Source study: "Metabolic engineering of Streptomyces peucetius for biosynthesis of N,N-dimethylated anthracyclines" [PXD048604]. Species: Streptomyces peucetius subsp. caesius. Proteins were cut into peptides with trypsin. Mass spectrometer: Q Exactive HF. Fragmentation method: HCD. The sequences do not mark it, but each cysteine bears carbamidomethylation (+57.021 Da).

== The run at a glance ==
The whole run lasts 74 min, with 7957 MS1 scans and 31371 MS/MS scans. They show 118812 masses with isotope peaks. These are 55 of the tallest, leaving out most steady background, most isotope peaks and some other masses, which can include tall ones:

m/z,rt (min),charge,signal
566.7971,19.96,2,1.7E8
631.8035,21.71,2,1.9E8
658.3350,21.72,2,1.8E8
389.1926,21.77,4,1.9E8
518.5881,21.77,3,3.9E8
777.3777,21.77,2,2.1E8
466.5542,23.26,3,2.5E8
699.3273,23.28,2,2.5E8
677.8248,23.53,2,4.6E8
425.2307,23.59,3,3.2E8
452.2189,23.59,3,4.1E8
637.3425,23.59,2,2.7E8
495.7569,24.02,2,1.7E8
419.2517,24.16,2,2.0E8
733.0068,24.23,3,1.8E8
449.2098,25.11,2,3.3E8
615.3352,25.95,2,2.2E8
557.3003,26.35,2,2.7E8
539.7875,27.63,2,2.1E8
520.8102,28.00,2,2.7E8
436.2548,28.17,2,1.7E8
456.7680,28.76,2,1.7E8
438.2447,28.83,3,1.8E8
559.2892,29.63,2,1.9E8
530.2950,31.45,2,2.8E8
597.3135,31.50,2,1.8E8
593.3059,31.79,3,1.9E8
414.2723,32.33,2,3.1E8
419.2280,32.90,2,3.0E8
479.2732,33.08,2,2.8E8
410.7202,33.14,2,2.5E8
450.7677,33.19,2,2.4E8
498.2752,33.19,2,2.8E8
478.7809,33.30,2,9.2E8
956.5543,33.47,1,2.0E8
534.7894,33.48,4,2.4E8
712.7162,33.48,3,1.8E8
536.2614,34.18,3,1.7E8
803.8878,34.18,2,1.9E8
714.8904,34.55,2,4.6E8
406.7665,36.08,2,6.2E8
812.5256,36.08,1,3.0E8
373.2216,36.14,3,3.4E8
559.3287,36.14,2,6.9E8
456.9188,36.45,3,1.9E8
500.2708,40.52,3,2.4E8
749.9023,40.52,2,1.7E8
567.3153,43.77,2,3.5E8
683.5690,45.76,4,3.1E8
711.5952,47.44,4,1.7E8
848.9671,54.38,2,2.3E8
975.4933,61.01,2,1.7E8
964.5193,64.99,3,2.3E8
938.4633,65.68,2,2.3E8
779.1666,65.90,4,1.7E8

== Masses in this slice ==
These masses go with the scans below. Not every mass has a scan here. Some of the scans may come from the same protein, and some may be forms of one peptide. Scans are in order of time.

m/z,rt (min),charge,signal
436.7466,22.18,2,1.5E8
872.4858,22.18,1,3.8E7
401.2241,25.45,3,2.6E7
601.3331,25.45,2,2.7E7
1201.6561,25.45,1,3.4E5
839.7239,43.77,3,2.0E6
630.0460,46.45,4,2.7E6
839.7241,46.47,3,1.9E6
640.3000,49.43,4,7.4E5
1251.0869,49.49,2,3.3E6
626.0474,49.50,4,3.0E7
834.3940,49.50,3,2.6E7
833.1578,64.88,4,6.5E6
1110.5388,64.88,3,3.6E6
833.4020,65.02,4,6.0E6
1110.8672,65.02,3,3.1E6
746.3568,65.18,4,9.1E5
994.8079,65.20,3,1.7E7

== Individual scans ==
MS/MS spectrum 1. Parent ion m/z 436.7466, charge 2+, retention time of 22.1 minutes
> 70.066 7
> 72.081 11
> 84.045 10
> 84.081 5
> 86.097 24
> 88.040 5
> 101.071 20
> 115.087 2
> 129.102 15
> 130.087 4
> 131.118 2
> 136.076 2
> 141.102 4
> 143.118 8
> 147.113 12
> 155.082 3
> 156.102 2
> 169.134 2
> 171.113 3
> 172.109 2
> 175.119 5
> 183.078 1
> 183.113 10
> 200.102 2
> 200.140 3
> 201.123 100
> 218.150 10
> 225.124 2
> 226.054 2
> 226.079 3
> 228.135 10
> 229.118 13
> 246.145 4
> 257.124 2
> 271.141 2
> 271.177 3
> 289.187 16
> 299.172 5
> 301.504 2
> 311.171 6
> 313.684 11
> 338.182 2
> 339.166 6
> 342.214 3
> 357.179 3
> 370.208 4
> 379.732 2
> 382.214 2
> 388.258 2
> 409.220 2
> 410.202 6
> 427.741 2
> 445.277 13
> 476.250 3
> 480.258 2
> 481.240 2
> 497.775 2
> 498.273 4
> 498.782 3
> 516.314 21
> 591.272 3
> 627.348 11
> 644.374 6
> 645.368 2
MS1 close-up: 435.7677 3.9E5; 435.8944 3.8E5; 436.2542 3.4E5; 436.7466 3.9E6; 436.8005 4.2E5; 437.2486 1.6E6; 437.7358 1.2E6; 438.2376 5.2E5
Marked peaks:
y_1 +K	147.113
y_2 +A	218.150
y_3 +A	289.187
y_4 +V	388.258
y_5 +G	445.277
y_6 +A	516.314
y_7 +Q	644.374
b_2 +DL	229.118
b_3 +Q	357.179
y_1-H2O	129.102
y_1-NH3	130.087
y_2-H2O	200.140
y_3-H2O	271.177
y_7-NH3	627.348
b_3-H2O	339.166
b_4-H2O	410.202
a_1	88.040
a_2	201.123
p-H2O 2+	427.741
internal VA-CO	143.118
internal VA	171.113
internal QA-CO	172.109
internal QA	200.102
internal AGV	228.135
internal QAG	257.124
internal AGVA	299.172
internal LQAG	370.208
Imm-V	72.081
Imm-Q-NH3	84.045
Imm-K-NH3	84.081
Imm-L/I	86.097
Imm-Q	101.071
Rank 1: DLQAGVAAK (confidence 99%)
Protein: Fructose-bisphosphate aldolase (fbaA, A0ABY6I8X1)

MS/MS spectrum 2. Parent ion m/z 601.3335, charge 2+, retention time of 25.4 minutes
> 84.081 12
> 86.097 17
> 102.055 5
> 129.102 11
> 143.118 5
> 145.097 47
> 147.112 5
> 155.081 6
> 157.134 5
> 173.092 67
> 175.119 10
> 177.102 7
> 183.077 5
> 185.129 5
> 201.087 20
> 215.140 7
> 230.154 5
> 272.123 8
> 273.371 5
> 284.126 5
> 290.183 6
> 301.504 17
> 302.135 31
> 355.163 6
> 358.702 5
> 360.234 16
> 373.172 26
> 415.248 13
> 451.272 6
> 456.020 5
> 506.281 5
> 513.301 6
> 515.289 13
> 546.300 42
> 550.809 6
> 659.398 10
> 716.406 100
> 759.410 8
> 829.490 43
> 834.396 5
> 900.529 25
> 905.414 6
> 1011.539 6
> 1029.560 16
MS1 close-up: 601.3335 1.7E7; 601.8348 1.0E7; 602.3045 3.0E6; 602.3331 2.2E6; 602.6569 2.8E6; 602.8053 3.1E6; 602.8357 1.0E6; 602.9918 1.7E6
Marked peaks:
y_1 +R	175.119
y_3 +KG	360.234
y_5 +GE	546.300
y_7 +GL	716.406
y_7 2+	358.702
y_8 +L	829.490
y_8 2+	415.248
y_9 +A	900.529
y_10 +E	1029.560
y_10 2+	515.289
y_11 2+ +A	550.809
b_2 +TA	173.092
b_3 +E	302.135
b_4 +A	373.172
y_10-H2O 2+	506.281
b_2-H2O	155.081
b_3-H2O	284.126
b_4-H2O	355.163
a_2	145.097
internal AL-CO	157.134
internal AE-H2O	183.077
internal AL	185.129
internal AE	201.087
internal AEA	272.123
Imm-K-NH3	84.081
Imm-L/I	86.097
Imm-E	102.055
Rank 1: TAEALGLGEKGR (confidence 99%)
Protein: Fructose-bisphosphate aldolase (fbaA, A0ABY6I8X1)

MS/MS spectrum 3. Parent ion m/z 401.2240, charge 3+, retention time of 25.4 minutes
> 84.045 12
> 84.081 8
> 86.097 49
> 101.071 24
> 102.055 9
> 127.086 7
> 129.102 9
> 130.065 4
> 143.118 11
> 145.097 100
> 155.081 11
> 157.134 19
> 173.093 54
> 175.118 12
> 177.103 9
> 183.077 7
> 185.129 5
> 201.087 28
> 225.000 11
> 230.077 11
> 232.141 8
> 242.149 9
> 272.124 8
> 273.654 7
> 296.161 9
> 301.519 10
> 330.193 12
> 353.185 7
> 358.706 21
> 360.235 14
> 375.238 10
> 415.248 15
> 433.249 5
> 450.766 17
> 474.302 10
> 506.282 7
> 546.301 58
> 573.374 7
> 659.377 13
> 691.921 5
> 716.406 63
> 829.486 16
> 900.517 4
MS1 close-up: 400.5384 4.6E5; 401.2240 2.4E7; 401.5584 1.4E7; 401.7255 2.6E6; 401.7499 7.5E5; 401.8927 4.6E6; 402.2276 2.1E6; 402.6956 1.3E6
Same neutral mass as scan 2, in a different charge state and at about the same time. Shared peaks include scan 2's y_1, y_3, y_5, y_7, y_7 2+, y_8, y_8 2+ and y_9.
Marked peaks:
y_1 +R	175.118
y_2 +G	232.141
y_3 +K	360.235
y_5 +GE	546.301
y_5 2+	273.654
y_6 +L	659.377
y_6 2+	330.193
y_7 +G	716.406
y_7 2+	358.706
y_8 +L	829.486
y_8 2+	415.248
y_9 +A	900.517
y_9 2+	450.766
b_2 +TA	173.093
y_10-H2O 2+	506.282
b_2-H2O	155.081
a_2	145.097
internal AL-CO	157.134
internal AE-H2O	183.077
internal AL	185.129
internal AE	201.087
internal ALG	242.149
internal AEA	272.124
Imm-E-H2O	84.045
Imm-K-NH3	84.081
Imm-L/I	86.097
Imm-E	102.055
Rank 1: TAEALGLGEKGR (confidence 99%)
Protein: Fructose-bisphosphate aldolase (fbaA, A0ABY6I8X1)

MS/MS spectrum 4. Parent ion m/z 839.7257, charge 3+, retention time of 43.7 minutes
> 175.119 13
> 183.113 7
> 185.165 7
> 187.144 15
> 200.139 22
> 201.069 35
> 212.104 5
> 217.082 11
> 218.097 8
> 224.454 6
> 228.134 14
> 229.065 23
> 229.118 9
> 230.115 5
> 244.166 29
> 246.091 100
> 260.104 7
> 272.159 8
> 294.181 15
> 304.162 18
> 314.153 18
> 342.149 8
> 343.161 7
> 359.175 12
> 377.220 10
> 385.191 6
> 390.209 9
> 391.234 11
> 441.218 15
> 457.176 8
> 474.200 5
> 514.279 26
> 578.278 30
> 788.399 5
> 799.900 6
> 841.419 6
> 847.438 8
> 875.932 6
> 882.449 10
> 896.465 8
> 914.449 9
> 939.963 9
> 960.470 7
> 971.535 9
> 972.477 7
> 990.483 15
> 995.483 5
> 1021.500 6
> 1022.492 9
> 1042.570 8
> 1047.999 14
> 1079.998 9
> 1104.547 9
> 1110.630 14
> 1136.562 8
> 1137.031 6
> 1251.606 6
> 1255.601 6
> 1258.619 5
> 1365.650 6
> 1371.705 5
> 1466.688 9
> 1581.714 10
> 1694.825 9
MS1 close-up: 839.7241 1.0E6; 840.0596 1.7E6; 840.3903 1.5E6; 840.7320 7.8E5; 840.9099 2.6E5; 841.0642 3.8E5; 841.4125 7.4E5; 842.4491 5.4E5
Marked peaks:
y_2 +FK	294.181
y_3 +M[Oxidation]	441.218
y_4 +H	578.278
y_8	960.470
y_13 2+	799.900
y_15 2+ +TQ	914.449
y_17 2+ +TD	1022.492
y_18 2+ +D	1079.998
b_2 +MN	246.091
b_3 +L	359.175
b_4 +D	474.200
y_3-CH4SO	377.220
y_4-CH4SO	514.279
y_8-CH4SO	896.465
y_15-CH4SO 2+	882.449
y_17-CH4SO 2+	990.483
y_18-CH4SO 2+	1047.999
b_2-NH3	229.065
b_3-NH3	342.149
b_4-NH3	457.176
a_2	218.097
internal NLD	343.161
Rank 1: MNLDTDTQYAFTRPVADHM[Oxidation]FK (confidence 90%)
Protein: Fructose-bisphosphate aldolase (fbaA, A0ABY6I8X1)

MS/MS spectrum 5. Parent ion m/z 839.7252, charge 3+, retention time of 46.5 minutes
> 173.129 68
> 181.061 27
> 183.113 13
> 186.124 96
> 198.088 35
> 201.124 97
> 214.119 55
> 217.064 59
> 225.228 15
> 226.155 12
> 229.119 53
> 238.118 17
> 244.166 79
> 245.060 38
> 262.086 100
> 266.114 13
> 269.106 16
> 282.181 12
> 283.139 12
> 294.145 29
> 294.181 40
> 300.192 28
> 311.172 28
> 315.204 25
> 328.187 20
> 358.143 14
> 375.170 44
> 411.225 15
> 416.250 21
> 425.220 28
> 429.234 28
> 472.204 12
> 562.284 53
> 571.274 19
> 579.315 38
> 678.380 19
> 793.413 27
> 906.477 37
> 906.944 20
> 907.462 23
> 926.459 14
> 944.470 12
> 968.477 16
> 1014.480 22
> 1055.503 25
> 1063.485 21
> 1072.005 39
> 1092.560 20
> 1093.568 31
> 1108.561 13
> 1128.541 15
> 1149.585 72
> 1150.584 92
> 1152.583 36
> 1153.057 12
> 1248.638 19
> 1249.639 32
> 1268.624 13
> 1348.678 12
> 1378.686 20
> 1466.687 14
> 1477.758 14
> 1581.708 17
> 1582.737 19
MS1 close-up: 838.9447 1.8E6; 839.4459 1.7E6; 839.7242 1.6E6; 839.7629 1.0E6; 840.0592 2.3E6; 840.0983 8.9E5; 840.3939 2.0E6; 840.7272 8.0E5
Marked peaks:
y_2 +FK	294.181
y_3 +M	425.220
y_4 +H	562.284
y_8	944.470
y_11 +FTR	1348.678
y_17 2+	1014.480
y_18 2+ +D	1072.005
y_19 2+ +L	1128.541
b_2 +M[Oxidation]N	262.086
b_3 +L	375.170
y_8-H2O	926.459
y_18-NH3 2+	1063.485
b_2-CH4SO	198.088
b_2-NH3	245.060
b_3-CH4SO	311.172
b_3-NH3	358.143
Rank 1: M[Oxidation]NLDTDTQYAFTRPVADHMFK (confidence 90%)
Protein: Fructose-bisphosphate aldolase (fbaA, A0ABY6I8X1)
Looks chimeric with: TVVEVGGEIDVYTAPK (2+, m/z 838.94): b_2 201.124, y_2 244.166, b_3 300.192, y_3 315.204, y_4 416.250, b_4 429.234, y_5 579.315, y_6 678.380, y_7 793.413, y_10 1092.560, y_11 1149.585

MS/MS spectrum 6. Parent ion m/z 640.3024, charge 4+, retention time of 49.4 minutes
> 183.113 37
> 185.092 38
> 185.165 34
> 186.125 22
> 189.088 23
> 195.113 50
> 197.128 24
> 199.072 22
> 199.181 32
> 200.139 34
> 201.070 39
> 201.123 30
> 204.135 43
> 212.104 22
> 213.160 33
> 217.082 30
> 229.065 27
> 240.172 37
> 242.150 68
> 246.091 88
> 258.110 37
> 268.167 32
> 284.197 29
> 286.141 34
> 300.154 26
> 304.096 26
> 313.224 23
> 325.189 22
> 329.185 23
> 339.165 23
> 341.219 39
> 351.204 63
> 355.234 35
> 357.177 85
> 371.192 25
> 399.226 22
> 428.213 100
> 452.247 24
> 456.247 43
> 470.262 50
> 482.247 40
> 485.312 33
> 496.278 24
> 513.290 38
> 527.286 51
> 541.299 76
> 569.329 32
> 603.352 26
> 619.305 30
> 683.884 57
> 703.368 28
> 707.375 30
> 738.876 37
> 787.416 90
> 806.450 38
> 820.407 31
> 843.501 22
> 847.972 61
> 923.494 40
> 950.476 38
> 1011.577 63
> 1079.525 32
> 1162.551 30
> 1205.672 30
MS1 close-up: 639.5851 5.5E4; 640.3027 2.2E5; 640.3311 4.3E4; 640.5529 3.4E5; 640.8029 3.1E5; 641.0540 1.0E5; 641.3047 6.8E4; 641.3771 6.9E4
Marked peaks: no assignments
Rank 1: no reliable match

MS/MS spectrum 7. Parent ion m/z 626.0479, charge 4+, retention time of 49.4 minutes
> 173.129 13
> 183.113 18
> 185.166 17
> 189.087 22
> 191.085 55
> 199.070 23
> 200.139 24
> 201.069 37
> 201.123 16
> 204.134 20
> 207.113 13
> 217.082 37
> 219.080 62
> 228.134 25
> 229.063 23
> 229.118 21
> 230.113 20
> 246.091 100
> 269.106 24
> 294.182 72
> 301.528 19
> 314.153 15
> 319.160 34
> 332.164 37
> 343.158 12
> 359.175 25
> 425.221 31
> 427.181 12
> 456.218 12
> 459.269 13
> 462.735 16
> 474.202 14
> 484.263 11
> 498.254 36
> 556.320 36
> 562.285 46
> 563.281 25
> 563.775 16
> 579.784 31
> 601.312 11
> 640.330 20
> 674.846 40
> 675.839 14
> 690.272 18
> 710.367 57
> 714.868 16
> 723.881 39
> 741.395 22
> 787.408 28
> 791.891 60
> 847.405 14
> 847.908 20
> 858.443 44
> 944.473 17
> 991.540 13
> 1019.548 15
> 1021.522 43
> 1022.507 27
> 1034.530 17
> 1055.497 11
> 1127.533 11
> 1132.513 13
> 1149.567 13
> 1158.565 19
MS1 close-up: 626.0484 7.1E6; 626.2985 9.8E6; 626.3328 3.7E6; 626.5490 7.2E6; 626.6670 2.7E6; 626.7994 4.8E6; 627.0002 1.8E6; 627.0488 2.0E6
Against scan 5, the neutral mass is about 15.99 Da lighter. Recurring here: scan 5's y_2, y_3, y_4 and y_8. Shifted by that mass: scan 5's b_2 to 246.091, b_3 to 359.175.
Marked peaks:
y_2 +FK	294.182
y_3 +M	425.221
y_4 +H	562.285
y_7 +VAD	847.405
y_8 +P	944.473
y_10 2+ +TR	601.312
y_11 2+ +F	674.846
y_12 2+ +A	710.367
y_13 2+ +Y	791.891
b_2 +MN	246.091
b_3 +L	359.175
b_4 +D	474.202
b_6 +TD	690.272
b_2-NH3	229.063
Rank 1: MNLDTDTQYAFTRPVADHMFK (confidence 99%)
Protein: Fructose-bisphosphate aldolase (fbaA, A0ABY6I8X1)

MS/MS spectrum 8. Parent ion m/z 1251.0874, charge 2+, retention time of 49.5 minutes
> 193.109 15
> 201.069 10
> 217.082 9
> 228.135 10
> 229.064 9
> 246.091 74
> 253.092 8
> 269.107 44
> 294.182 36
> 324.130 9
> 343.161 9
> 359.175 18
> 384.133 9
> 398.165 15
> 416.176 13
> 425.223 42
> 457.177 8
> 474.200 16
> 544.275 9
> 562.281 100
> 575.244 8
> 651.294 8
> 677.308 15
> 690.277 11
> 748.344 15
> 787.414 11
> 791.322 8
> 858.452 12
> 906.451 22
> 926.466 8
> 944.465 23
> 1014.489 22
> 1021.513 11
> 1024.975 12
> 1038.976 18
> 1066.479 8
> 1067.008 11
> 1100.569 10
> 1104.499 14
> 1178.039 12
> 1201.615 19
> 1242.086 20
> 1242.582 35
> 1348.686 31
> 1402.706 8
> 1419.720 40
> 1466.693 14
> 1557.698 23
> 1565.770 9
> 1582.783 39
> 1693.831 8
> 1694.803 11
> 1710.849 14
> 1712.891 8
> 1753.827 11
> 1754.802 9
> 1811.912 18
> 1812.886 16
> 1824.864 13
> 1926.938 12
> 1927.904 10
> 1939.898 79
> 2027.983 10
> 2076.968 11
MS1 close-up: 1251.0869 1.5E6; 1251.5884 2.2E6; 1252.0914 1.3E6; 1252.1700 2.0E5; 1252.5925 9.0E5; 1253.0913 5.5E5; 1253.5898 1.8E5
The same neutral mass as scan 7, in a different charge state and at about the same time. The peaks in common include that scan's b_2, b_3, b_4, b_6, y_2, y_3, y_4 and y_8.
Marked peaks:
y_2 +FK	294.182
y_3 +M	425.223
y_4 +H	562.281
y_5 +D	677.308
y_6 +A	748.344
y_8 +PV	944.465
y_9 +R	1100.569
y_10 +T	1201.615
y_11 +F	1348.686
y_12 +A	1419.720
y_13 +Y	1582.783
y_14 +Q	1710.849
y_15 +T	1811.912
y_15 2+	906.451
y_16 +D	1926.938
y_17 +T	2027.983
y_17 2+	1014.489
b_2 +MN	246.091
b_3 +L	359.175
b_4 +D	474.200
b_5 +T	575.244
b_6 +D	690.277
b_7 +T	791.322
b_13	1557.698
b_15 +PV	1753.827
b_16 +A	1824.864
b_17 +D	1939.898
b_18 +H	2076.968
b_18 2+	1038.976
b_19 2+ +M	1104.499
b_20 2+ +F	1178.039
y_4-H2O	544.275
y_8-H2O	926.466
y_12-NH3	1402.706
y_13-NH3	1565.770
y_14-NH3	1693.831
b_2-NH3	229.064
b_4-NH3	457.177
p-H2O 2+	1242.086
p-NH3 2+	1242.582
internal DT	217.082
internal NL	228.135
internal DH	253.092
internal HM	269.107
internal ADH	324.130
internal NLD	343.161
internal DHM	384.133
internal HMF	416.176
internal PVADHM	651.294
Rank 1: MNLDTDTQYAFTRPVADHMFK (confidence 99%)
Protein: Fructose-bisphosphate aldolase (fbaA, A0ABY6I8X1)

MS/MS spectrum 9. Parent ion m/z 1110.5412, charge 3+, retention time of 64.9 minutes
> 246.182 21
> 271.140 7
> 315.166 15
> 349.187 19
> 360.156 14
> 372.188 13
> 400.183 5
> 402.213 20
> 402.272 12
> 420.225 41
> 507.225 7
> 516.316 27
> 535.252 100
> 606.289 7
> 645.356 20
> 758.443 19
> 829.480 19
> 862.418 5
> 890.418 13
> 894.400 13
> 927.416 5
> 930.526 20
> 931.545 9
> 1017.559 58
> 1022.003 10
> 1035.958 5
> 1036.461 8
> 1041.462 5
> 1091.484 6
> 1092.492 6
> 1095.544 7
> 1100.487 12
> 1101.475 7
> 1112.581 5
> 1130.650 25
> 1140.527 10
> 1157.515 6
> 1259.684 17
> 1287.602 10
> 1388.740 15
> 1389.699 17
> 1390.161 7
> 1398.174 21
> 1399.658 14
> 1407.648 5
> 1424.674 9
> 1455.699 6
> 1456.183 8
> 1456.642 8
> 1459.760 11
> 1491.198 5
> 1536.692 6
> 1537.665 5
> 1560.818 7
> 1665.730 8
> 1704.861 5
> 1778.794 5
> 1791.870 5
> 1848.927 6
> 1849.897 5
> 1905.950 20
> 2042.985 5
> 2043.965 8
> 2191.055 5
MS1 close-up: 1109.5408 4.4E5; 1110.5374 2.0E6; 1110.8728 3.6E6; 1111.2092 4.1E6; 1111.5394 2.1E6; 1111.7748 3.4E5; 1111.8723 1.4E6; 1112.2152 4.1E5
Marked peaks:
y_2 +VK	246.182
y_4 +GV	402.272
y_5 +N	516.316
y_6 +E	645.356
y_7 +L	758.443
y_8 +A	829.480
y_9 +T	930.526
y_10 +S	1017.559
y_11 +I	1130.650
y_12 +E	1259.684
y_13 +E	1388.740
y_14 +A	1459.760
y_15 +T	1560.818
y_17 +GS	1704.861
y_18 +S	1791.870
y_19 +G	1848.927
y_20 +G	1905.950
y_21 +H	2042.985
y_21 2+	1022.003
y_22 2+ +F	1095.544
y_27 2+	1398.174
y_28 2+ +D	1455.699
y_29 2+ +A	1491.198
b_3 +YGK	349.187
b_4 +A	420.225
b_5 +D	535.252
b_8 +PFD	894.400
b_9 +F	1041.462
b_10 +V	1140.527
b_11 +F	1287.602
b_12 +H	1424.674
b_20 2+	1035.958
b_21 2+ +E	1100.487
b_27 2+	1407.648
b_4-H2O	402.213
b_16-NH3	1665.730
b_18-NH3 2+	927.416
b_21-H2O 2+	1091.484
b_28-NH3 2+	1456.183
internal NGV	271.140
internal KAD	315.166
internal DPF	360.156
internal GKAD	372.188
internal ENGV	400.183
internal PFDF	507.225
internal PFDFV	606.289
b_20 2+ 13C	1036.461
Rank 1: YGKADPFDFVFHGGSGSTAEEISTALENGVVK (confidence 99%)
Protein: Fructose-bisphosphate aldolase (fbaA, A0ABY6I8X1)

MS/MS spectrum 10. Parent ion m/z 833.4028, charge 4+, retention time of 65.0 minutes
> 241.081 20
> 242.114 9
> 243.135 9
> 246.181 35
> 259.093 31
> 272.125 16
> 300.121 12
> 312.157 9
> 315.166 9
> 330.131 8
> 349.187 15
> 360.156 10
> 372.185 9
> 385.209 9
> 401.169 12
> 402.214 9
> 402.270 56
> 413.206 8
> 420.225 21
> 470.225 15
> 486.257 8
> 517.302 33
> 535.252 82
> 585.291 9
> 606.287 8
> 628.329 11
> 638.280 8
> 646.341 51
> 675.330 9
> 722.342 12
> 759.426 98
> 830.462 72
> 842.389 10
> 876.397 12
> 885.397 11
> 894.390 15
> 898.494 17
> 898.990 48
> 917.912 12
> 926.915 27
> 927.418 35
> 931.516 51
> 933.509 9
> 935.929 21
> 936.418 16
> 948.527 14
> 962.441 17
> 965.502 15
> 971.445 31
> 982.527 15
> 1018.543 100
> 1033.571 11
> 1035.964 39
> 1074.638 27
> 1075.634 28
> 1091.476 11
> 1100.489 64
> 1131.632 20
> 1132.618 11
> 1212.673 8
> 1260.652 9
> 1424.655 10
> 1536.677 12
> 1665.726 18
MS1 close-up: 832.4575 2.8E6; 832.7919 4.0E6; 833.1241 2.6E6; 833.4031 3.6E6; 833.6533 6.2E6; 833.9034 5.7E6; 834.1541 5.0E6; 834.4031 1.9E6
Relative to scan 9, the neutral mass is about 0.98 Da heavier. Shared peaks include scan 9's b_4, b_5, b_8, b_12, b_20 2+, b_21 2+, y_2 and y_4. Shifted by that mass: that scan's y_5 to 517.302, y_6 to 646.341, y_7 to 759.426, y_8 to 830.462, y_9 to 931.516.
Marked peaks:
y_2 +VK	246.181
y_4 +GV	402.270
y_5 +N[Deamidated]	517.302
y_6 +E	646.341
y_7 +L	759.426
y_8 +A	830.462
y_9 +T	931.516
y_10 +S	1018.543
y_11 +I	1131.632
y_12 +E	1260.652
b_3 +YGK	349.187
b_4 +A	420.225
b_5 +D	535.252
b_8 +PFD	894.390
b_12	1424.655
b_17 2+	885.397
b_18 2+ +T	935.929
b_19 2+ +A	971.445
b_20 2+ +E	1035.964
b_21 2+ +E	1100.489
y_6-H2O	628.329
y_6-NH3 2+	315.166
b_4-H2O	402.214
b_8-H2O	876.397
b_16-NH3	1665.726
b_18-H2O 2+	926.915
b_18-NH3 2+	927.418
b_19-H2O 2+	962.441
b_21-H2O 2+	1091.476
internal EE-H2O	241.081
internal EI	243.135
internal EE	259.093
internal N[Deamidated]GV	272.125
internal AEE	330.131
internal DPF	360.156
internal GKAD	372.185
internal EN[Deamidated]GV	401.169
Rank 1: YGKADPFDFVFHGGSGSTAEEISTALEN[Deamidated]GVVK (confidence 98%)
Protein: Fructose-bisphosphate aldolase (fbaA, A0ABY6I8X1)

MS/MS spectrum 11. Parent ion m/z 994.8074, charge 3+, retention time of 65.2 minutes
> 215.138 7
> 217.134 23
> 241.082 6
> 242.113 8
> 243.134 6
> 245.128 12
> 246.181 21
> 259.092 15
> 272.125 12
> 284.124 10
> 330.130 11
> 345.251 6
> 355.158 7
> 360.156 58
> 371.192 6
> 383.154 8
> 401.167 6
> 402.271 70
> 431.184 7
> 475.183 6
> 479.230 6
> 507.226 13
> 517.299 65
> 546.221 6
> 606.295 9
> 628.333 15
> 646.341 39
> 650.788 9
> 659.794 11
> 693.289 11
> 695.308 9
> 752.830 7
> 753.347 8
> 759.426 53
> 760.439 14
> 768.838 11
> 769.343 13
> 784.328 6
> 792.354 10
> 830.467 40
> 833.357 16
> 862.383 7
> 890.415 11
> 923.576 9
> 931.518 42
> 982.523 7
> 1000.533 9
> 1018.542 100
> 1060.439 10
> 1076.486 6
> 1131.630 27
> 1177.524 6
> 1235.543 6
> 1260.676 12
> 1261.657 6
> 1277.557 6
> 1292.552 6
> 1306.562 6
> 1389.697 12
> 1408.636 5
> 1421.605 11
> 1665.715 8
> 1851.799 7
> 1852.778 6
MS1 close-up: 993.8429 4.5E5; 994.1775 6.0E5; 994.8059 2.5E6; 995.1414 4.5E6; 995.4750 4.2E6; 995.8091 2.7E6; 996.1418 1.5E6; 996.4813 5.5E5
Against scan 10, the neutral mass is about 348.18 Da lighter. Shared peaks include scan 10's y_5, y_6, y_7, y_8, y_9, y_10, y_11 and y_12. Moved by the same mass: scan 10's b_8 to 546.221 (b_5 here), b_12 to 1076.486 (b_9 here).
Marked peaks:
y_2 +VK	246.181
y_3 +V	345.251
y_4 +G	402.271
y_5 +N[Deamidated]	517.299
y_6 +E	646.341
y_7 +L	759.426
y_8 +A	830.467
y_9 +T	931.518
y_10 +S	1018.542
y_11 +I	1131.630
y_12 +E	1260.676
y_13 +E	1389.697
b_3 +ADP	284.124
b_5 +FD	546.221
b_6 +F	693.289
b_7 +V	792.354
b_9 +FH	1076.486
b_12 +GGS	1277.557
b_14 +GS	1421.605
b_18	1851.799
y_6-H2O	628.333
y_10-H2O	1000.533
b_15-H2O 2+	752.830
internal EI-CO	215.138
internal PF-CO	217.134
internal EE-H2O	241.082
internal EI	243.134
internal PF	245.128
internal EE	259.092
internal N[Deamidated]GV	272.125
internal AEE	330.130
internal DPF	360.156
internal N[Deamidated]GVV	371.192
internal EN[Deamidated]GV	401.167
internal DPFD	475.183
internal PFDF	507.226
internal PFDFV	606.295
Rank 1: ADPFDFVFHGGSGSTAEEISTALEN[Deamidated]GVVK (confidence 99%)
Protein: Fructose-bisphosphate aldolase (fbaA, A0ABY6I8X1)

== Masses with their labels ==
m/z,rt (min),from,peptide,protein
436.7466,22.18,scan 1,DLQAGVAAK,fbaA
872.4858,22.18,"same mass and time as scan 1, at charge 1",DLQAGVAAK,fbaA
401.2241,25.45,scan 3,TAEALGLGEKGR,fbaA
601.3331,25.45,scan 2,TAEALGLGEKGR,fbaA
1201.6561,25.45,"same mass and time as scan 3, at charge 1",TAEALGLGEKGR,fbaA
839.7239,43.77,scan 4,MNLDTDTQYAFTRPVADHM[Oxidation]FK,fbaA
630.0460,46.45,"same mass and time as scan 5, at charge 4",M[Oxidation]NLDTDTQYAFTRPVADHMFK,fbaA
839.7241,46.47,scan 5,M[Oxidation]NLDTDTQYAFTRPVADHMFK,fbaA
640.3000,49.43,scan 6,unlabelled,-
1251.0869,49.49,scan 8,MNLDTDTQYAFTRPVADHMFK,fbaA
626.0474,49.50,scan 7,MNLDTDTQYAFTRPVADHMFK,fbaA
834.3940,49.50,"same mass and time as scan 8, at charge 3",MNLDTDTQYAFTRPVADHMFK,fbaA
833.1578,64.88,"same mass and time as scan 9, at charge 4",YGKADPFDFVFHGGSGSTAEEISTALENGVVK,fbaA
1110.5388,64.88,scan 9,YGKADPFDFVFHGGSGSTAEEISTALENGVVK,fbaA
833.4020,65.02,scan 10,YGKADPFDFVFHGGSGSTAEEISTALEN[Deamidated]GVVK,fbaA
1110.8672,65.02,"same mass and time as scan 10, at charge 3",YGKADPFDFVFHGGSGSTAEEISTALEN[Deamidated]GVVK,fbaA
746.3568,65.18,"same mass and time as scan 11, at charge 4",ADPFDFVFHGGSGSTAEEISTALEN[Deamidated]GVVK,fbaA
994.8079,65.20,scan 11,ADPFDFVFHGGSGSTAEEISTALEN[Deamidated]GVVK,fbaA

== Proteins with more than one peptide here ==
- Scans 1, 2, 3, 4, 5, 7, 8, 9, 10 and 11: 5 peptides of Fructose-bisphosphate aldolase (fbaA, A0ABY6I8X1). These scans cover residues 190-201 and 229-290 of its 340 residues.